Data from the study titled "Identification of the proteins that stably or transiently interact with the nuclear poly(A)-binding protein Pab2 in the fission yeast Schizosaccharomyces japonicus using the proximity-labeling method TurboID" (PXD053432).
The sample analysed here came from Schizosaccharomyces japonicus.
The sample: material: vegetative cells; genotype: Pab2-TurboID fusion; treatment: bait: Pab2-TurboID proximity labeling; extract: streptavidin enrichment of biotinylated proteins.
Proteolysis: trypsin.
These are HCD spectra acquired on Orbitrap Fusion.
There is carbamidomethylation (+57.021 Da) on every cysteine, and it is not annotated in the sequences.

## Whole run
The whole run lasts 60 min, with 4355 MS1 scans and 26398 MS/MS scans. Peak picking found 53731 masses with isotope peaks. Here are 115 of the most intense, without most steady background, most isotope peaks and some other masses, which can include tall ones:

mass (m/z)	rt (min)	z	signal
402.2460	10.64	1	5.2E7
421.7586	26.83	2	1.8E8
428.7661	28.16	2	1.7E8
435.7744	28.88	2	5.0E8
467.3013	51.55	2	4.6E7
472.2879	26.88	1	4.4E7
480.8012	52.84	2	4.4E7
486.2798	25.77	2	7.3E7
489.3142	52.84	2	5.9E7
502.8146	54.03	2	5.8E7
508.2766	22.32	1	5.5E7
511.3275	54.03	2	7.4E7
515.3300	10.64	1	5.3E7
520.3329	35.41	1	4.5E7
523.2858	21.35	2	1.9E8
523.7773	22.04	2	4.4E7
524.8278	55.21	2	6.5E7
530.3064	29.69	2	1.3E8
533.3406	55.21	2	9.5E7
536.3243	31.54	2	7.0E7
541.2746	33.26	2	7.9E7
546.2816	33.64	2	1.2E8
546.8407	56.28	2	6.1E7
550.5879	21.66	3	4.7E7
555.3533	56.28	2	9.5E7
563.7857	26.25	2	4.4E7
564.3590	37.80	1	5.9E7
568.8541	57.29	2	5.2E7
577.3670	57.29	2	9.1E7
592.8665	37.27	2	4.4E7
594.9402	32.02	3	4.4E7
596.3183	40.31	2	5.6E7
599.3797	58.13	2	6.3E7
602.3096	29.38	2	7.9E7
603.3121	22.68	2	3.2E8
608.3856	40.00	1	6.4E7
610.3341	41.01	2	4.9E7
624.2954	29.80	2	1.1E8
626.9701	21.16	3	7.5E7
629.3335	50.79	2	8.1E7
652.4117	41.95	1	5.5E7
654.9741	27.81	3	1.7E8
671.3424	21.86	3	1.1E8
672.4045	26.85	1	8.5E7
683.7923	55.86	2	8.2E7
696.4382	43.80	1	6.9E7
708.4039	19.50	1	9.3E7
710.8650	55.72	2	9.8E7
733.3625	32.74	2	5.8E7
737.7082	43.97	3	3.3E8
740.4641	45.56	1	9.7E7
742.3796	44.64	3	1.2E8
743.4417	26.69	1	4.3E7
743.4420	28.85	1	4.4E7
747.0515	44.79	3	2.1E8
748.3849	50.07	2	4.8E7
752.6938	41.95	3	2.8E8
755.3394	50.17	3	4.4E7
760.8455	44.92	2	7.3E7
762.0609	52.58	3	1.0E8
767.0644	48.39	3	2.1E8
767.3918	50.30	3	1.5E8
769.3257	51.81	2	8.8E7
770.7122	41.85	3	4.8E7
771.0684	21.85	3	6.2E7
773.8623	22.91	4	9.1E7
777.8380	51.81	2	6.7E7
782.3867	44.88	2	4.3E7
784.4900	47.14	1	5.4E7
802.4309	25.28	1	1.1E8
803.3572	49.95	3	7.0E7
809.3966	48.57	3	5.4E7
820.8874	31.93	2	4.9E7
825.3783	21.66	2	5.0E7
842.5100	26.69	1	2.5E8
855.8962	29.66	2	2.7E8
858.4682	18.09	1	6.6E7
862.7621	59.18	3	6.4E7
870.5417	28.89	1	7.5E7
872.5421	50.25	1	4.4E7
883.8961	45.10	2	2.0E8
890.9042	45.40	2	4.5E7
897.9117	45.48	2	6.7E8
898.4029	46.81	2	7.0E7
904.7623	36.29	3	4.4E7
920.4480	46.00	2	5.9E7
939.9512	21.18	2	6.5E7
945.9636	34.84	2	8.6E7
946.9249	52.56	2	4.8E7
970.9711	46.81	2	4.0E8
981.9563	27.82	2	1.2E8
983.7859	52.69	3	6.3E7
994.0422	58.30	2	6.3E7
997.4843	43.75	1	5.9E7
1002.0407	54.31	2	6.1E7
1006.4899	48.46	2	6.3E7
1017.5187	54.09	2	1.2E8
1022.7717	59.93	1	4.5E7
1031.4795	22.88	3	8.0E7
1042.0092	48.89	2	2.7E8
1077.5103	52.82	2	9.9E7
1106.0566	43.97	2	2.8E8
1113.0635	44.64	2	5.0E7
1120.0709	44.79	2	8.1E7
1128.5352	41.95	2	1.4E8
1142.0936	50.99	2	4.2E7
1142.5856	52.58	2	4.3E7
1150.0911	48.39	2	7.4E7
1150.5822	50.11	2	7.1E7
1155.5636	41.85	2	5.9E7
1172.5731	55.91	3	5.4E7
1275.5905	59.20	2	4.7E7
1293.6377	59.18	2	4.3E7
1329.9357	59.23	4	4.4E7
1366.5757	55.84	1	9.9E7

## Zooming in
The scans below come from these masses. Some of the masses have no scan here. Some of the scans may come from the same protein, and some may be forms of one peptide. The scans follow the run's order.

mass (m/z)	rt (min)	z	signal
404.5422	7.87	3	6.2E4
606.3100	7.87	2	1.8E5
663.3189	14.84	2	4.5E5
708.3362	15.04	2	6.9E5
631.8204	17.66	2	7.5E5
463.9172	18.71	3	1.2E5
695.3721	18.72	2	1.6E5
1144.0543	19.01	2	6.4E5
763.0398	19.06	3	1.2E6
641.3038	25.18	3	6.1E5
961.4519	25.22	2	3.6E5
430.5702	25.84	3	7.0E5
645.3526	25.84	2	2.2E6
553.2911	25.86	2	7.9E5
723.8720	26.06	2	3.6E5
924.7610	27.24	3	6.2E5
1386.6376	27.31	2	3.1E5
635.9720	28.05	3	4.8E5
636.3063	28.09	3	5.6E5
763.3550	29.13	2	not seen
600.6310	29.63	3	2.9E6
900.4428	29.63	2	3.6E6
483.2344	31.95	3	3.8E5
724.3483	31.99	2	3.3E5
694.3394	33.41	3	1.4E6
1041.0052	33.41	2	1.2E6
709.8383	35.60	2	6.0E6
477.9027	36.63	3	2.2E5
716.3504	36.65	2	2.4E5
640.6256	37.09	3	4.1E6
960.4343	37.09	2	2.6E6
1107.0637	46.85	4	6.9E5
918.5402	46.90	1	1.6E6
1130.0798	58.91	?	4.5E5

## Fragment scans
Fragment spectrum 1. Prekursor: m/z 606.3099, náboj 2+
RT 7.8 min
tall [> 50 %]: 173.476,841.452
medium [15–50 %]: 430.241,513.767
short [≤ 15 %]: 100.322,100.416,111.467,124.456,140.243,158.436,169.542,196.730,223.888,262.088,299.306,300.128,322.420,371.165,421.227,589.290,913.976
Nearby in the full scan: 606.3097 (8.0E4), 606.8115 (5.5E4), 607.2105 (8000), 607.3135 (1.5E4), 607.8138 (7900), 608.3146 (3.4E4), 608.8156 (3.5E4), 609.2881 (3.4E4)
Sequence: ANNAPGEKPASR (0.90)
From: Ataxin-2 (ath1, B6K0C3)
Assigned peaks: y8 (841.452) | y4 (430.241) | y10^2 (513.767) | b4 (371.165) | y8^2 (421.227) | b3 (300.128)

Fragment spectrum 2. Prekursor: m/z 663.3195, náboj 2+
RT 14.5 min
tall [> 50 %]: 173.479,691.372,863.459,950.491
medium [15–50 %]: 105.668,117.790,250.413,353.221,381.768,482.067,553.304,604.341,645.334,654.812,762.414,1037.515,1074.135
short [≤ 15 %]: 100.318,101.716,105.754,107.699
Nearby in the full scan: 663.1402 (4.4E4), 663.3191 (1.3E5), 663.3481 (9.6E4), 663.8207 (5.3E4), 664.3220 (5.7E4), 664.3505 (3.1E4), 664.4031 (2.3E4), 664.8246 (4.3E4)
Sequence: SSNSSTASASIASR (0.90)
From: Ataxin-2 (ath1, B6K0C3)
Assigned peaks: y9 (863.459) | y7 (691.372) | y10 (950.491) | y8 (762.414) | parent-NH3^2 (654.812) | y11 (1037.515) | y6 (604.341)

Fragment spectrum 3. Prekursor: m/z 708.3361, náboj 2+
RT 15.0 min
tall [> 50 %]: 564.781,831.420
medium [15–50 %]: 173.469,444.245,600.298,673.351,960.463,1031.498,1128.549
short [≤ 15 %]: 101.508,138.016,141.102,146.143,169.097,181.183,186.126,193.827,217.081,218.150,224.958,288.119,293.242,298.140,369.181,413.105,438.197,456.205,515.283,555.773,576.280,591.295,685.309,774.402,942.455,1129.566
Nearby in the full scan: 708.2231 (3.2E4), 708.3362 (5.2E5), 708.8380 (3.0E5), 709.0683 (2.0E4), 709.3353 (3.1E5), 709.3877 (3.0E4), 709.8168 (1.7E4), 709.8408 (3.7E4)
Sequence: TDAPAEGTSAAPEAK (0.99)
From: Ataxin-2 (ath1, B6K0C3)
Assigned peaks: y12^2 (564.781) | y9 (831.420) | y4 (444.245) | y10 (960.463) | y12 (1128.549) | y11 (1031.498) | y13^2 (600.298) | y7 (673.351) | b2 (217.081) | y12-H2O^2 (555.773) | y5 (515.283) | internal-AP (169.097) | internal-PAE (298.140) | y2 (218.150) | y8 (774.402) | y10-H2O (942.455) | y13-H2O^2 (591.295) | b3 (288.119) | b5 (456.205) | b5-H2O (438.197) | internal-AP-CO (141.102)

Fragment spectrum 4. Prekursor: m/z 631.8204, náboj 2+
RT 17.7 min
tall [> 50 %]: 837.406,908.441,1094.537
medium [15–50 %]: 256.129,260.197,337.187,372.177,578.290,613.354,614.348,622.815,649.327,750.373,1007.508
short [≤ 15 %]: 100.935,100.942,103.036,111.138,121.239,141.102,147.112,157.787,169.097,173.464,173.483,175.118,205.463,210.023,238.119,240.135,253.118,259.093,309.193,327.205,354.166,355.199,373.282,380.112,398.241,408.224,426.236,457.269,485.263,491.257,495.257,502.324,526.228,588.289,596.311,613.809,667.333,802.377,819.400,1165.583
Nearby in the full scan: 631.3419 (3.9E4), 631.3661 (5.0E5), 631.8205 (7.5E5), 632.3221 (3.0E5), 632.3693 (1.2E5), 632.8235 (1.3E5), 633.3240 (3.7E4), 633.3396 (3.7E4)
Sequence: PASVASTASSAASR (0.99)
From: Ataxin-2 (ath1, B6K0C3)
Assigned peaks: y10 (908.441) | y9 (837.406) | y12 (1094.537) | y8 (750.373) | y7 (649.327) | y11 (1007.508) | y6 (578.290) | b3 (256.129) | b4-H2O (337.187) | parent-H2O^2 (622.815) | y13 (1165.583) | b2 (169.097) | b4 (355.199) | b5 (426.236) | a2 (141.102) | a4 (327.205) | b3-H2O (238.119) | a5 (398.241) | b6-H2O (495.257) | b5-H2O (408.224) | y5 (491.257) | y1 (175.118) | b7-H2O (596.311) | y9-H2O (819.400) | b8-H2O (667.333)

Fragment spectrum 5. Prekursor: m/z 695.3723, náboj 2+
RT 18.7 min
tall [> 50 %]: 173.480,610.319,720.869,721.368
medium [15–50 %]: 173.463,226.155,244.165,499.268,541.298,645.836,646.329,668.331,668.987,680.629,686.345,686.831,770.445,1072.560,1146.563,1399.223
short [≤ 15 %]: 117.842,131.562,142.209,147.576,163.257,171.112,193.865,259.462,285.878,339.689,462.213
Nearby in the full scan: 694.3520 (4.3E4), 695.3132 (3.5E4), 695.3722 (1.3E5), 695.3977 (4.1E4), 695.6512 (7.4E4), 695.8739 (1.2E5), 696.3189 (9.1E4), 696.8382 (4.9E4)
Sequence: VAFSSQTKPAEPK (0.99)
From: Ataxin-2 (ath1, B6K0C3)
Assigned peaks: y11^2 (610.319) | y2 (244.165) | y5 (541.298) | y10 (1072.560) | y7 (770.445) | b11 (1146.563) | y12^2 (645.836) | y2-H2O (226.155) | b2 (171.112)

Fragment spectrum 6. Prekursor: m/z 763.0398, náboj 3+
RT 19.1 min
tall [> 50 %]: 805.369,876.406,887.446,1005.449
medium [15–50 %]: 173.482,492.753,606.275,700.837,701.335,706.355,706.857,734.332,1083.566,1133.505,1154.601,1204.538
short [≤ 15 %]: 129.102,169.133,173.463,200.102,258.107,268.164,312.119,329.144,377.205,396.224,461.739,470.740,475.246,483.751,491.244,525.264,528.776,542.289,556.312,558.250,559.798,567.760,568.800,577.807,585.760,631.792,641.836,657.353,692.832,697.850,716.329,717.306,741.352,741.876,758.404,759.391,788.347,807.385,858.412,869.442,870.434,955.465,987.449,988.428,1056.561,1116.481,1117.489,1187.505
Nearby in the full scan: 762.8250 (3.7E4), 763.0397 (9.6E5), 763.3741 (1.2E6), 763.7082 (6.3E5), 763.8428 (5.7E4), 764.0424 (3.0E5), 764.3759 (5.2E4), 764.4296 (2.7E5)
Sequence: KPAASTTTEPVAQEAAQDNTEK (0.99)
From: Ataxin-2 (ath1, B6K0C3)
Assigned peaks: b9 (887.446) | y8 (876.406) | y7 (805.369) | y9 (1005.449) | b11 (1083.566) | y6 (734.332) | b10^2 (492.753) | b12 (1154.601) | y11 (1204.538) | y10 (1133.505) | y5 (606.275) | y13^2 13C (701.335) | y13^2 (700.837) | b14^2 13C (706.857) | b14^2 (706.355) | y4 (491.244) | b11^2 (542.289) | b12^2 (577.807) | b9-H2O (869.442) | y10-NH3 13C (1117.489) | y10-NH3 (1116.481) | b8 (758.404) | y6-NH3 (717.306) | internal-PVAQ (396.224) | y10-H2O^2 (558.250) | internal-AQ (200.102) | y3 (377.205) | internal-AQE (329.144) | b7 (657.353) | internal-QE (258.107) | b10-H2O^2 (483.751) | b13^2 (641.836) | y9-NH3 (988.428) | internal-PVA (268.164) | b14-NH3^2 (697.850) | b15^2 (741.876) | b6 (556.312) | y6-H2O (716.329) | internal-PVAQE (525.264) | y7-NH3 (788.347) | b12-H2O^2 (568.800) | y1-H2O (129.102)

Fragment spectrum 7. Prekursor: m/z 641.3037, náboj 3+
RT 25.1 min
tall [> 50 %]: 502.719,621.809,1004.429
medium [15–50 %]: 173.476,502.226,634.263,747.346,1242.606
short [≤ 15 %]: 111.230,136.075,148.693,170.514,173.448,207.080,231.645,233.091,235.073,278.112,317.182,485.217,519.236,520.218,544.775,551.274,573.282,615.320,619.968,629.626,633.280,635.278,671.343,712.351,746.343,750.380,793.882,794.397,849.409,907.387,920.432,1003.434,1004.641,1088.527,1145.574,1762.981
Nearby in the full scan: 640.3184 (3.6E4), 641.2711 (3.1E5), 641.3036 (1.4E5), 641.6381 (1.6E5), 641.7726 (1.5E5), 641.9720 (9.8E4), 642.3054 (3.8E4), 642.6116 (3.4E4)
Sequence: M[Oxidation]STSSAVPGPAAHESFTTK (0.99)
From: Ataxin-2 (ath1, B6K0C3)
Assigned peaks: y12^2 (621.809) | y12 (1242.606) | y13^2 (671.343) | y7 (849.409) | b2 (235.073) | parent-CH4SO^3 (619.968) | y11^2 (573.282) | y15^2 (750.380) | y10 (1088.527) | y10^2 (544.775) | y8 (920.432) | y11 (1145.574) | y6 (712.351) | a2 (207.080) | y16^2 (793.882)

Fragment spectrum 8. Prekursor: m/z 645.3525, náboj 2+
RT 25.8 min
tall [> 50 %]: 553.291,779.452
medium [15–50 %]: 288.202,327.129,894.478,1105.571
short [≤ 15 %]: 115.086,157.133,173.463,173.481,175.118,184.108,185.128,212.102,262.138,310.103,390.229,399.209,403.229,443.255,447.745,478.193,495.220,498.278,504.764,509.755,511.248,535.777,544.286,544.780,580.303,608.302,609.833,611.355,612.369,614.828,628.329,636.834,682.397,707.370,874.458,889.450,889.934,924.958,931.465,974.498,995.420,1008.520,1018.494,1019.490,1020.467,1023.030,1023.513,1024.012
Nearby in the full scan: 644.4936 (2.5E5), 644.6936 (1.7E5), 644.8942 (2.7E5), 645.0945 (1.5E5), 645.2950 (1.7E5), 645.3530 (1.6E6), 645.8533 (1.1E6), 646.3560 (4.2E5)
Sequence: ALPNDPAIVSHR (0.99)
From: Ataxin-2 (ath1, B6K0C3)
Assigned peaks: y10^2 (553.291) | y7 (779.452) | internal-PND (327.129) | y8 (894.478) | y10 (1105.571) | y9 (1008.520) | y4 (498.278) | y10-NH3^2 (544.780) | y3 (399.209) | internal-PN (212.102) | y7^2 (390.229) | a2 (157.133) | y5 (611.355) | y6 (682.397) | b6 (608.302) | y11^2 (609.833) | y10-H2O^2 (544.286) | y1 (175.118) | b2 (185.128) | y8^2 (447.745) | y9^2 (504.764) | internal-PNDPA (495.220) | b9-NH3 (874.458) | internal-PN-CO (184.108) | b5 (511.248) | parent-NH3^2 (636.834)

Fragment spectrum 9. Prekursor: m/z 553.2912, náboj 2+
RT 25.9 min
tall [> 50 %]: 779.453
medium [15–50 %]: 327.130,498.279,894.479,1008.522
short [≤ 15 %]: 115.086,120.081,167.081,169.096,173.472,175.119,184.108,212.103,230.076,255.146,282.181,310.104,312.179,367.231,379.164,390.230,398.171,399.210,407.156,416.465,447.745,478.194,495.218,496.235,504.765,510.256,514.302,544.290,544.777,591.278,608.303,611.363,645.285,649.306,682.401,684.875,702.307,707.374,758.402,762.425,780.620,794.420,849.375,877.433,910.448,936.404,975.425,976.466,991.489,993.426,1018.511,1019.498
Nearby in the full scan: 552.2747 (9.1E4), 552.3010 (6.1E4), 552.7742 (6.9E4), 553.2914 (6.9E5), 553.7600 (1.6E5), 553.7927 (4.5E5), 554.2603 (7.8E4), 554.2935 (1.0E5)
Against scan 8, this peptide measures about 184.12 Da lighter. The two peak together, so the shorter may have broken off the longer in the ion source. The peaks in common include scan 8's y5, y6, y7, y7^2, y8, y8^2, y9 and y9^2. Moved by the same mass: that scan's b5 to 327.130 (b3 here).
Sequence: PNDPAIVSHR (0.99)
From: Ataxin-2 (ath1, B6K0C3)
Assigned peaks: y7 (779.453) | y8 (894.479) | b3 (327.130) | y9 (1008.522) | y4 (498.279) | y6 (682.401) | b2 (212.103) | y5 (611.363) | y7^2 (390.230) | y3 (399.210) | parent-NH3^2 (544.777) | b5-NH3 (478.194) | b5 (495.218) | y1 (175.119) | b6 (608.303) | b3-NH3 (310.104) | y7-NH3 (762.425) | y9^2 (504.765) | y9-NH3 (991.489) | y8^2 (447.745) | a2 (184.108) | y2 (312.179) | b4-NH3 (407.156) | internal-PAI (282.181) | parent-H2O^2 (544.290) | b6-NH3 (591.278) | b7 (707.374) | internal-ND (230.076) | internal-PA (169.096)

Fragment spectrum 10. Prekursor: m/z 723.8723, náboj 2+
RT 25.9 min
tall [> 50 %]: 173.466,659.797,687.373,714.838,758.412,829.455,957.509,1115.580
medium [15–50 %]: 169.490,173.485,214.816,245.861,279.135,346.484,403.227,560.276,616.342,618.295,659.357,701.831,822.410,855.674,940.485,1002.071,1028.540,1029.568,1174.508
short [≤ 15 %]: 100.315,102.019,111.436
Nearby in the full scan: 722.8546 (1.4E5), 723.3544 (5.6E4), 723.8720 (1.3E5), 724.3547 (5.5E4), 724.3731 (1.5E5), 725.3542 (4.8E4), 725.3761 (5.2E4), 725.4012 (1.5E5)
Sequence: LAM[Oxidation]SAQAAAAAAAANK (0.99)
From: Ataxin-2 (ath1, B6K0C3)
Assigned peaks: y11 (957.509) | y10 (829.455) | y9 (758.412) | y13 (1115.580) | y8 (687.373) | y12 (1028.540) | y11-NH3 (940.485) | y7 (616.342) | y4 (403.227) | b6 (618.295)

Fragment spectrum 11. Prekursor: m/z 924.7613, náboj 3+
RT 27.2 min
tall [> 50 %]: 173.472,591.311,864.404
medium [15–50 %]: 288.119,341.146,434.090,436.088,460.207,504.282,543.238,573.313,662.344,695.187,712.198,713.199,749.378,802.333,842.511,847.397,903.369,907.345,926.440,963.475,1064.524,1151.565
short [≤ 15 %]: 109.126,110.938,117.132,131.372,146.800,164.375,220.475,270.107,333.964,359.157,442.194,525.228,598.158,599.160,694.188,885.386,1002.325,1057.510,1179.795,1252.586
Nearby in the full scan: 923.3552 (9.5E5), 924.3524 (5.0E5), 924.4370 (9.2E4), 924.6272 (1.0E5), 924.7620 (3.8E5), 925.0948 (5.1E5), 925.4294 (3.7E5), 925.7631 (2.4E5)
Sequence: DATATTN[Deamidated]GSTPSVASASTSTVDSASTQQK (0.90)
From: Ataxin-2 (ath1, B6K0C3)
Assigned peaks: y8 (864.404) | y5 (591.311) | y10 (1064.524) | y9 (963.475) | b4-H2O (341.146) | y11 (1151.565) | y7 (749.378) | y6 (662.344) | y4 (504.282) | b6-H2O (543.238) | b5 (460.207) | b10-H2O (903.369) | b9-H2O (802.333) | y19^2 (926.440) | b3 (288.119) | y12 (1252.586) | b3-H2O (270.107) | b4 (359.157) | b5-H2O (442.194)

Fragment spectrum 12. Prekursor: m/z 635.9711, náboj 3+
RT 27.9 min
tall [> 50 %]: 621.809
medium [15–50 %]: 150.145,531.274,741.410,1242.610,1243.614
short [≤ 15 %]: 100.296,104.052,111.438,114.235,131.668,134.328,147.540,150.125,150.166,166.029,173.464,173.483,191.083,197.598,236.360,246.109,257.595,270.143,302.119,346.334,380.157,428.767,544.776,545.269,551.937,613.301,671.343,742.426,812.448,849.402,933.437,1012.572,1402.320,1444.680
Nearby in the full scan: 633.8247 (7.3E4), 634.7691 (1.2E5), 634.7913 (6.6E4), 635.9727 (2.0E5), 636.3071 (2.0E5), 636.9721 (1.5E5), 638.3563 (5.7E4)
Relative to scan 7, the neutral mass is about 16.00 Da lighter. Recurring here: scan 7's y7, y10^2, y12, y12^2 and y13^2.
Sequence: MSTSSAVPGPAAHESFTTK (0.60) / anything else (0.40)
From: Ataxin-2 (ath1, B6K0C3), if the peptide is right
Assigned peaks: y12^2 (621.809) | y12 13C (1243.614) | y12 (1242.610) | y13^2 (671.343) | y10^2 (544.776) | y7 (849.402) | y12-NH3^2 (613.301) | internal-SSA (246.109) | M immonium (104.052) | a2 (191.083) | b3-H2O (302.119)

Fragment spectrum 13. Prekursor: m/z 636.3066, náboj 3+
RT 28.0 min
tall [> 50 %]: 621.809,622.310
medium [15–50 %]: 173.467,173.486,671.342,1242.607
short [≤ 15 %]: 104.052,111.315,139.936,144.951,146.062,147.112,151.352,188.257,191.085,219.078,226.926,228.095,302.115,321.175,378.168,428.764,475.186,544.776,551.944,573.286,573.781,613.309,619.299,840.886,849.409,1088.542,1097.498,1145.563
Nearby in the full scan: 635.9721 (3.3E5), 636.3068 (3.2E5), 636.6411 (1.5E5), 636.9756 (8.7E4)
Sequence: MSTSSAVPGPAAHESFTTK at M+1 (0.90)
From: Ataxin-2 (ath1, B6K0C3)
Assigned peaks: y12^2 13C (622.310) | y12^2 (621.809) | y12 (1242.607) | y13^2 (671.342) | y10^2 (544.776) | y11 (1145.563) | y11^2 (573.286) | y7 (849.409) | a2 (191.085) | b2 (219.078) | b3-H2O (302.115) | M immonium (104.052) | y10 (1088.542) | y1 (147.112)

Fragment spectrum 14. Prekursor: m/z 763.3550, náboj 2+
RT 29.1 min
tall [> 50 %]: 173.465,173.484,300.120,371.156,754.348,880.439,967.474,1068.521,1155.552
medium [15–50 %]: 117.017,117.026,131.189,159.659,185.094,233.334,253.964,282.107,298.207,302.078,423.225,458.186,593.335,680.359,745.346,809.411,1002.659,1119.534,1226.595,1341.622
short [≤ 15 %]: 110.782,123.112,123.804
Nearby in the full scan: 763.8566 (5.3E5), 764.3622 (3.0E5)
Sequence: PSDASTSAESAVFEK (0.99)
From: Ataxin-2 (ath1, B6K0C3)
Assigned peaks: y11 (1155.552) | y10 (1068.521) | y9 (967.474) | b3 (300.120) | parent-H2O^2 (754.348) | y8 (880.439) | b4 (371.156) | y3 (423.225) | y12 (1226.595) | y6 (680.359) | b5 (458.186) | y7 (809.411) | y13 (1341.622) | y5 (593.335) | b3-H2O (282.107) | b2 (185.094)

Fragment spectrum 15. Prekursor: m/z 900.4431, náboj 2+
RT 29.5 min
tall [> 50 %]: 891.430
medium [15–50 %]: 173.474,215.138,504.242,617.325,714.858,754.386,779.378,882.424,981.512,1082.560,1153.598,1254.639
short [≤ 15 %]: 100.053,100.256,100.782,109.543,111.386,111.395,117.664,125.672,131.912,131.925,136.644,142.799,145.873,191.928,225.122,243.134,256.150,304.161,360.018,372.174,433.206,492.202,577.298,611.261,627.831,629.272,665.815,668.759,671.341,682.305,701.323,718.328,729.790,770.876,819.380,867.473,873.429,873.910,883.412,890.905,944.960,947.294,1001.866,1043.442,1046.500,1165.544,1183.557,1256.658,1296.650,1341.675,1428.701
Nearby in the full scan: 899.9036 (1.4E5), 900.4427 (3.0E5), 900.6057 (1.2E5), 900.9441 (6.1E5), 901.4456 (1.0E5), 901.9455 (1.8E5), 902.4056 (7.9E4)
Sequence: EIESSTATNLHIAEER (0.99)
From: Ataxin-2 (ath1, B6K0C3)
Assigned peaks: parent-H2O^2 (891.430) | y6 (754.386) | y9 (1082.560) | y4 (504.242) | y8 (981.512) | y10 (1153.598) | y14^2 (779.378) | y13^2 (714.858) | a2 (215.138) | y11 (1254.639) | y5 (617.325) | y7 (867.473) | y2 (304.161) | y12 (1341.675) | b11 (1183.557) | b2 (243.134) | y12^2 (671.341) | y10^2 (577.298) | b12 (1296.650) | b11-H2O (1165.544) | b7 (718.328) | b10 (1046.500) | y13 (1428.701) | b6-H2O (629.272) | b3 (372.174) | b2-H2O (225.122) | b8 (819.380) | y3 (433.206) | y11^2 (627.831)

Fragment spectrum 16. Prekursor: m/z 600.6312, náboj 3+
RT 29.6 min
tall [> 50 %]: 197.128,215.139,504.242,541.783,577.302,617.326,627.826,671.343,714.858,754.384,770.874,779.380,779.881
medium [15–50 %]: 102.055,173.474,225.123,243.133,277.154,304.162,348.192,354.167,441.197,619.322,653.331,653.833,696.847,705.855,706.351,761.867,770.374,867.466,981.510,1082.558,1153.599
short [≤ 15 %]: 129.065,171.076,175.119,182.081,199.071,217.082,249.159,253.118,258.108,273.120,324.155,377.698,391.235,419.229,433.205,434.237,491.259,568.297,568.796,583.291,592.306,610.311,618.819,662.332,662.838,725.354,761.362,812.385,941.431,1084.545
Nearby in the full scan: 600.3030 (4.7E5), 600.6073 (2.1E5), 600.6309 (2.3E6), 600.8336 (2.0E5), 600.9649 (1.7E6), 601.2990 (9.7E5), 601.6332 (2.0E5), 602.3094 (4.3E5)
The same neutral mass as scan 15, at another charge and at about the same time. The peaks in common include scan 15's y8, y9, y10, y10^2, y11^2, y12^2, y13^2 and y14^2.
Sequence: EIESSTATNLHIAEER (0.99)
From: Ataxin-2 (ath1, B6K0C3)
Assigned peaks: y13^2 (714.858) | y6 (754.384) | y14^2 13C (779.881) | a2 (215.139) | y12^2 (671.343) | y14^2 (779.380) | y5 (617.326) | y10^2 (577.302) | y11^2 (627.826) | y4 (504.242) | y14-H2O^2 13C (770.874) | y9^2 (541.783) | y14-H2O^2 (770.374) | y9 (1082.558) | y8 (981.510) | y2 (304.162) | y7 (867.466) | b2-H2O (225.123) | b3-H2O (354.167) | y13-NH3^2 (706.351) | a1 (102.055) | b2 (243.133) | y13-H2O^2 (705.855) | y10 (1153.599) | b4-H2O (441.197) | y12-H2O^2 13C (662.838) | y12-H2O^2 (662.332) | y3 (433.205) | y8^2 (491.259) | y10-H2O^2 13C (568.796) | y1 (175.119) | y11-H2O^2 (618.819) | y6^2 (377.698) | internal-ES-H2O (199.071) | internal-ES (217.082) | y10-H2O^2 (568.297) | y7^2 (434.237)

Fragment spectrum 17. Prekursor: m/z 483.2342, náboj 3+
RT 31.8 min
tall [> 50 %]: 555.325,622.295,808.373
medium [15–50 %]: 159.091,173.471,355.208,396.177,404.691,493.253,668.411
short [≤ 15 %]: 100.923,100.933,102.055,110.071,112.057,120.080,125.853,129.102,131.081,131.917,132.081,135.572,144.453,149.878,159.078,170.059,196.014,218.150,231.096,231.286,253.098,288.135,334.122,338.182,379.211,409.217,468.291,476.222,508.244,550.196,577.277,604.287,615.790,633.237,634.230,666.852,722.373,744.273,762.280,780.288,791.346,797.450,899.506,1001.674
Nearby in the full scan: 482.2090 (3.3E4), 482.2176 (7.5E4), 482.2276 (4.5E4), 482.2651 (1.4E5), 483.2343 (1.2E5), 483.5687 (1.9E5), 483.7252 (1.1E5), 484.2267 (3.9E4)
Sequence: WM[Oxidation]TDTEISLHAK (0.99)
From: Ataxin-2 (ath1, B6K0C3)
Assigned peaks: y5 (555.325) | W immonium (159.091) | y6 (668.411) | y3 (355.208) | b5-H2O (633.237) | y4 (468.291) | y3-NH3 (338.182) | b6 (780.288) | b6-H2O (762.280) | b4 (550.196) | internal-SLHA (409.217) | y7 (797.450) | E immonium (102.055) | b2 (334.122) | internal-TE (231.096) | H immonium (110.071) | y1-H2O (129.102) | y2 (218.150)

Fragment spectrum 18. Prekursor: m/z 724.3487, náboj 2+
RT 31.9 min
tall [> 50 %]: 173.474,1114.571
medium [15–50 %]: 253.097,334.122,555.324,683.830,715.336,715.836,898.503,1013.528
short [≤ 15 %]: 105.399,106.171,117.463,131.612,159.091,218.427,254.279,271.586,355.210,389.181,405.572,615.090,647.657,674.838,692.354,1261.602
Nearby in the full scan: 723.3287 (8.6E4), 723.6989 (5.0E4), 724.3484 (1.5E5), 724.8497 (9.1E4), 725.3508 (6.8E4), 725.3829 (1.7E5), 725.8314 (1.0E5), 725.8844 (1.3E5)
Same neutral mass as scan 17, in a different charge state and at about the same time. Recurring here: scan 17's b2, y3 and y5.
Sequence: WM[Oxidation]TDTEISLHAK (0.98)
From: Ataxin-2 (ath1, B6K0C3)
Assigned peaks: y10 (1114.571) | parent-NH3^2 (715.836) | y9 (1013.528) | b2 (334.122) | y5 (555.324) | y8 (898.503) | parent-H2O^2 (715.336) | y11 (1261.602) | W immonium (159.091) | y3 (355.210) | parent-CH4SO^2 (692.354)

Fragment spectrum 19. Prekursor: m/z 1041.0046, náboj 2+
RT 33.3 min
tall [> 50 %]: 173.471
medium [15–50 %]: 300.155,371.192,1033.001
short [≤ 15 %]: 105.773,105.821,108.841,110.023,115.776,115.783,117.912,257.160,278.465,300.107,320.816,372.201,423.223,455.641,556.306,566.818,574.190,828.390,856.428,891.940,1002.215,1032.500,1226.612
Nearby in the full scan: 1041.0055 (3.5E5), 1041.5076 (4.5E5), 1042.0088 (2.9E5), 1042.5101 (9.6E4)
Sequence: DALAGKPSDASTSAESAVFEK (0.90)
From: Ataxin-2 (ath1, B6K0C3)
Assigned peaks: b4 (371.192) | parent-NH3^2 13C (1033.001) | b3 (300.155) | parent-NH3^2 (1032.500) | internal-AGK (257.160) | y3 (423.223) | b6 (556.306)

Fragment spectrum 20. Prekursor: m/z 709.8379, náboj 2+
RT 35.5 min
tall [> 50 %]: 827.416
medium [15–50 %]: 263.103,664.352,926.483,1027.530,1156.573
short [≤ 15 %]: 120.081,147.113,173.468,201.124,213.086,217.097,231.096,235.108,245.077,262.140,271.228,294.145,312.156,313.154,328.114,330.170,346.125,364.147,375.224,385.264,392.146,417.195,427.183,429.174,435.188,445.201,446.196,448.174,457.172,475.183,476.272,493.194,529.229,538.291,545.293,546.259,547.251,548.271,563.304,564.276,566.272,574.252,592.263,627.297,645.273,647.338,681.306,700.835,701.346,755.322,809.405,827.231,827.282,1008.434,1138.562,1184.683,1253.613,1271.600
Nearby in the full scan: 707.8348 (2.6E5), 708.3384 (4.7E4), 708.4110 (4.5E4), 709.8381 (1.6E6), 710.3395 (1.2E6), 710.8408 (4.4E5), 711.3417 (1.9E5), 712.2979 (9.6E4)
Sequence: FDETVYTSTIDK (0.99)
From: Ataxin-2 (ath1, B6K0C3)
Assigned peaks: y7 (827.416) | y8 (926.483) | y9 (1027.530) | y6 (664.352) | y10 (1156.573) | b2 (263.103) | y5 (563.304) | b4-H2O (475.183) | F immonium (120.081) | b3 (392.146) | a2 (235.108) | b4 (493.194) | y11 (1271.600) | b5-H2O (574.252) | y2 (262.140) | internal-DET (346.125) | internal-DET-H2O (328.114) | b5 (592.263) | y4 (476.272) | parent-H2O^2 (700.835) | y7-H2O (809.405) | y10-H2O (1138.562) | y3 (375.224) | internal-DE (245.077) | internal-STID (417.195) | a3 (364.147) | b6 (755.322) | internal-ET-H2O (213.086) | internal-ET (231.096) | y11-H2O^2 (627.297) | y5-H2O (545.293) | y1 (147.113) | internal-TV (201.124)

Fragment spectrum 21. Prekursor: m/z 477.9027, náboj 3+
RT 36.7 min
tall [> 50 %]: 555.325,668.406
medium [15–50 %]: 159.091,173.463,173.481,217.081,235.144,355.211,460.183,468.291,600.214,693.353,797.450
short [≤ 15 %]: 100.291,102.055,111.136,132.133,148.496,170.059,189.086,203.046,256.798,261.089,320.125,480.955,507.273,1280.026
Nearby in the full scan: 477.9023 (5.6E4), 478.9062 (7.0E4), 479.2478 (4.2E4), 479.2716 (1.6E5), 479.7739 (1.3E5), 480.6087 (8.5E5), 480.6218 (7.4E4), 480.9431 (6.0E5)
Relative to scan 17, this peptide measures about 15.99 Da lighter. Recurring here: scan 17's y3, y4, y5, y6 and y7.
Sequence: WMTDTEISLHAK (0.99)
From: Ataxin-2 (ath1, B6K0C3)
Assigned peaks: y5 (555.325) | y6 (668.406) | y4 (468.291) | W immonium (159.091) | y7 (797.450) | y3 (355.211) | internal-TD (217.081) | y9^2 (507.273) | internal-TD-CO (189.086) | E immonium (102.055)

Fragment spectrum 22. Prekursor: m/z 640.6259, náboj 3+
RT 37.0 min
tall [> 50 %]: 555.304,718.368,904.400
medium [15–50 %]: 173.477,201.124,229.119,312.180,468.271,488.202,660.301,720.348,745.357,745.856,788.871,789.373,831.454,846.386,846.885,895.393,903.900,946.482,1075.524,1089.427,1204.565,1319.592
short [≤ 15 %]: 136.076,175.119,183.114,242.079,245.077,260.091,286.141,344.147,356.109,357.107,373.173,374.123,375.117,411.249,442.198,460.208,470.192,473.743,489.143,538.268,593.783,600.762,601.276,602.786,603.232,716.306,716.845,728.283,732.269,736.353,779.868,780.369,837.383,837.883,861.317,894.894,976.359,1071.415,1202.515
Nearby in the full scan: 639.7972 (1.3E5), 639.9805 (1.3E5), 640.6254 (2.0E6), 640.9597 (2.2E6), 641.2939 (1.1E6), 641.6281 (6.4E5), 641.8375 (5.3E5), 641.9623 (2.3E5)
Sequence: IDDSGLDEEDLYSGVHR (0.99)
From: Ataxin-2 (ath1, B6K0C3)
Assigned peaks: y6 (718.368) | y5 (555.304) | y16^2 13C (904.400) | y16^2 (903.900) | y8 (946.482) | y15^2 13C (846.885) | y7 (831.454) | y15^2 (846.386) | y4 (468.271) | y9 (1075.524) | y14^2 13C (789.373) | y13^2 13C (745.856) | y13^2 (745.357) | b2 (229.119) | y11^2 (660.301) | y14^2 (788.871) | y16-NH3^2 (895.393) | y2 (312.180) | a2 (201.124) | b5 (488.202) | y11 (1319.592) | y10 (1204.565) | b10 (1089.427) | b3 (344.147) | y16-H2O^2 (894.894) | y12^2 (716.845) | y1 (175.119) | Y immonium (136.076) | internal-DDSG (375.117) | b5-H2O (470.192) | y15-H2O^2 13C (837.883) | a5 (460.208) | internal-DSGL (373.173) | internal-DE (245.077) | internal-DSG (260.091) | internal-DSG-H2O (242.079) | y10^2 (602.786) | internal-DEE (374.123) | y9^2 (538.268) | y10-H2O^2 (593.783) | internal-GLD (286.141) | b10-H2O (1071.415) | y3 (411.249) | y15-H2O^2 (837.383) | y13-H2O^2 (736.353) | y14-H2O^2 (779.868) | b11 (1202.515) | internal-DEE-H2O (356.109) | y8^2 (473.743)

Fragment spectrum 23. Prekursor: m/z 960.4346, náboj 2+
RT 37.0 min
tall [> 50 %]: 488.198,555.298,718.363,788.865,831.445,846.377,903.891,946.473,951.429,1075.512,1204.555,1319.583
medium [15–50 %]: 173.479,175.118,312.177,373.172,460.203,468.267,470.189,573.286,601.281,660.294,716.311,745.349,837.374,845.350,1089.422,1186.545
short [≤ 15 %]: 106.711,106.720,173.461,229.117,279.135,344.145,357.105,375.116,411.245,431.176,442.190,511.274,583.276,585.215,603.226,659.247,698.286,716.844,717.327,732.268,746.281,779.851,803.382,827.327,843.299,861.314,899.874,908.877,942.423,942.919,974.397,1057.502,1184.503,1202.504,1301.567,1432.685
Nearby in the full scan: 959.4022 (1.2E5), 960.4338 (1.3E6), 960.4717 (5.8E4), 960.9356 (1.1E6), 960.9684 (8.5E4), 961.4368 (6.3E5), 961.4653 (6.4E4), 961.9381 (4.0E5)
Same neutral mass as scan 22, in a different charge state and at about the same time. Recurring here: that scan's y10, y11, y11^2, y12^2, y13^2, y14^2, y15^2 and y16^2.
Sequence: IDDSGLDEEDLYSGVHR (0.99)
From: Ataxin-2 (ath1, B6K0C3)
Assigned peaks: y6 (718.363) | y5 (555.298) | y11 (1319.583) | y9 (1075.512) | y10 (1204.555) | y8 (946.473) | y15^2 (846.377) | parent-H2O^2 (951.429) | y7 (831.445) | y14^2 (788.865) | b5 (488.198) | y16^2 (903.891) | b7 (716.311) | y4 (468.267) | y2 (312.177) | y13^2 (745.349) | b10 (1089.422) | b8 (845.350) | y15-H2O^2 (837.374) | a5 (460.203) | b5-H2O (470.189) | y1 (175.118) | b6 (601.281) | a6 (573.286) | y11^2 (660.294) | y10-H2O (1186.545) | internal-DSGL (373.172) | b3 (344.145) | b9 (974.397) | y12^2 (716.844) | internal-DDSG (375.116) | b4 (431.176) | y14-H2O^2 (779.851) | b11 (1202.504) | b2 (229.117) | y11-H2O (1301.567) | y9-H2O (1057.502) | b11-H2O (1184.503) | b6-H2O (583.276) | y3 (411.245)

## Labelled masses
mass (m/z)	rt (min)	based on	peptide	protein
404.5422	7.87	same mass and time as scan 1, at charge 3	ANNAPGEKPASR	ath1
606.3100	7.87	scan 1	ANNAPGEKPASR	ath1
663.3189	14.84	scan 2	SSNSSTASASIASR	ath1
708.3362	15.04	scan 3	TDAPAEGTSAAPEAK	ath1
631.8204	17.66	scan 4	PASVASTASSAASR	ath1
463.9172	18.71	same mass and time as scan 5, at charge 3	VAFSSQTKPAEPK	ath1
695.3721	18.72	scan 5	VAFSSQTKPAEPK	ath1
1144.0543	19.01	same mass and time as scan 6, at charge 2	KPAASTTTEPVAQEAAQDNTEK	ath1
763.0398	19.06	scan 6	KPAASTTTEPVAQEAAQDNTEK	ath1
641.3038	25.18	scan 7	M[Oxidation]STSSAVPGPAAHESFTTK	ath1
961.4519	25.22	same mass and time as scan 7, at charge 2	M[Oxidation]STSSAVPGPAAHESFTTK	ath1
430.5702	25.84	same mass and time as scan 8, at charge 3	ALPNDPAIVSHR	ath1
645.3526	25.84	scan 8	ALPNDPAIVSHR	ath1
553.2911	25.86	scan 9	PNDPAIVSHR	ath1
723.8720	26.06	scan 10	LAM[Oxidation]SAQAAAAAAAANK	ath1
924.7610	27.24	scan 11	DATATTN[Deamidated]GSTPSVASASTSTVDSASTQQK	ath1
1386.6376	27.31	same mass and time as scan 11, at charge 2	DATATTN[Deamidated]GSTPSVASASTSTVDSASTQQK	ath1
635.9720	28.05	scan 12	MSTSSAVPGPAAHESFTTK (uncertain)	ath1, if the peptide is right
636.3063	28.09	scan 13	MSTSSAVPGPAAHESFTTK at M+1	ath1
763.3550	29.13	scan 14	PSDASTSAESAVFEK	ath1
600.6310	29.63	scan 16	EIESSTATNLHIAEER	ath1
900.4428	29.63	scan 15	EIESSTATNLHIAEER	ath1
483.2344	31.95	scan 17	WM[Oxidation]TDTEISLHAK	ath1
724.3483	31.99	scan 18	WM[Oxidation]TDTEISLHAK	ath1
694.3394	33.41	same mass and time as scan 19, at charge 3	DALAGKPSDASTSAESAVFEK	ath1
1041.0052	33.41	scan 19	DALAGKPSDASTSAESAVFEK	ath1
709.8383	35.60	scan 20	FDETVYTSTIDK	ath1
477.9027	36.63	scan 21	WMTDTEISLHAK	ath1
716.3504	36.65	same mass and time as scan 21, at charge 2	WMTDTEISLHAK	ath1
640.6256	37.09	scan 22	IDDSGLDEEDLYSGVHR	ath1
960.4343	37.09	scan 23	IDDSGLDEEDLYSGVHR	ath1
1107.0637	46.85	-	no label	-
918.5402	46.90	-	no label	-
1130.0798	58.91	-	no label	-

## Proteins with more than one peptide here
- Scans 1, 2, 3, 4, 5, 6, 7, 8, 9, 10, 11, 13, 14, 15, 16, 17, 18, 19, 20, 21, 22 and 23: 17 peptides of Ataxin-2 (ath1, B6K0C3). These scans cover residues 2-14, 37-52, 63-76, 84-95, 100-113, 119-159, 214-225, 243-258, 262-278, 327-338, 344-362 and 369-426 of its 916 residues. Scan 12 may belong here too.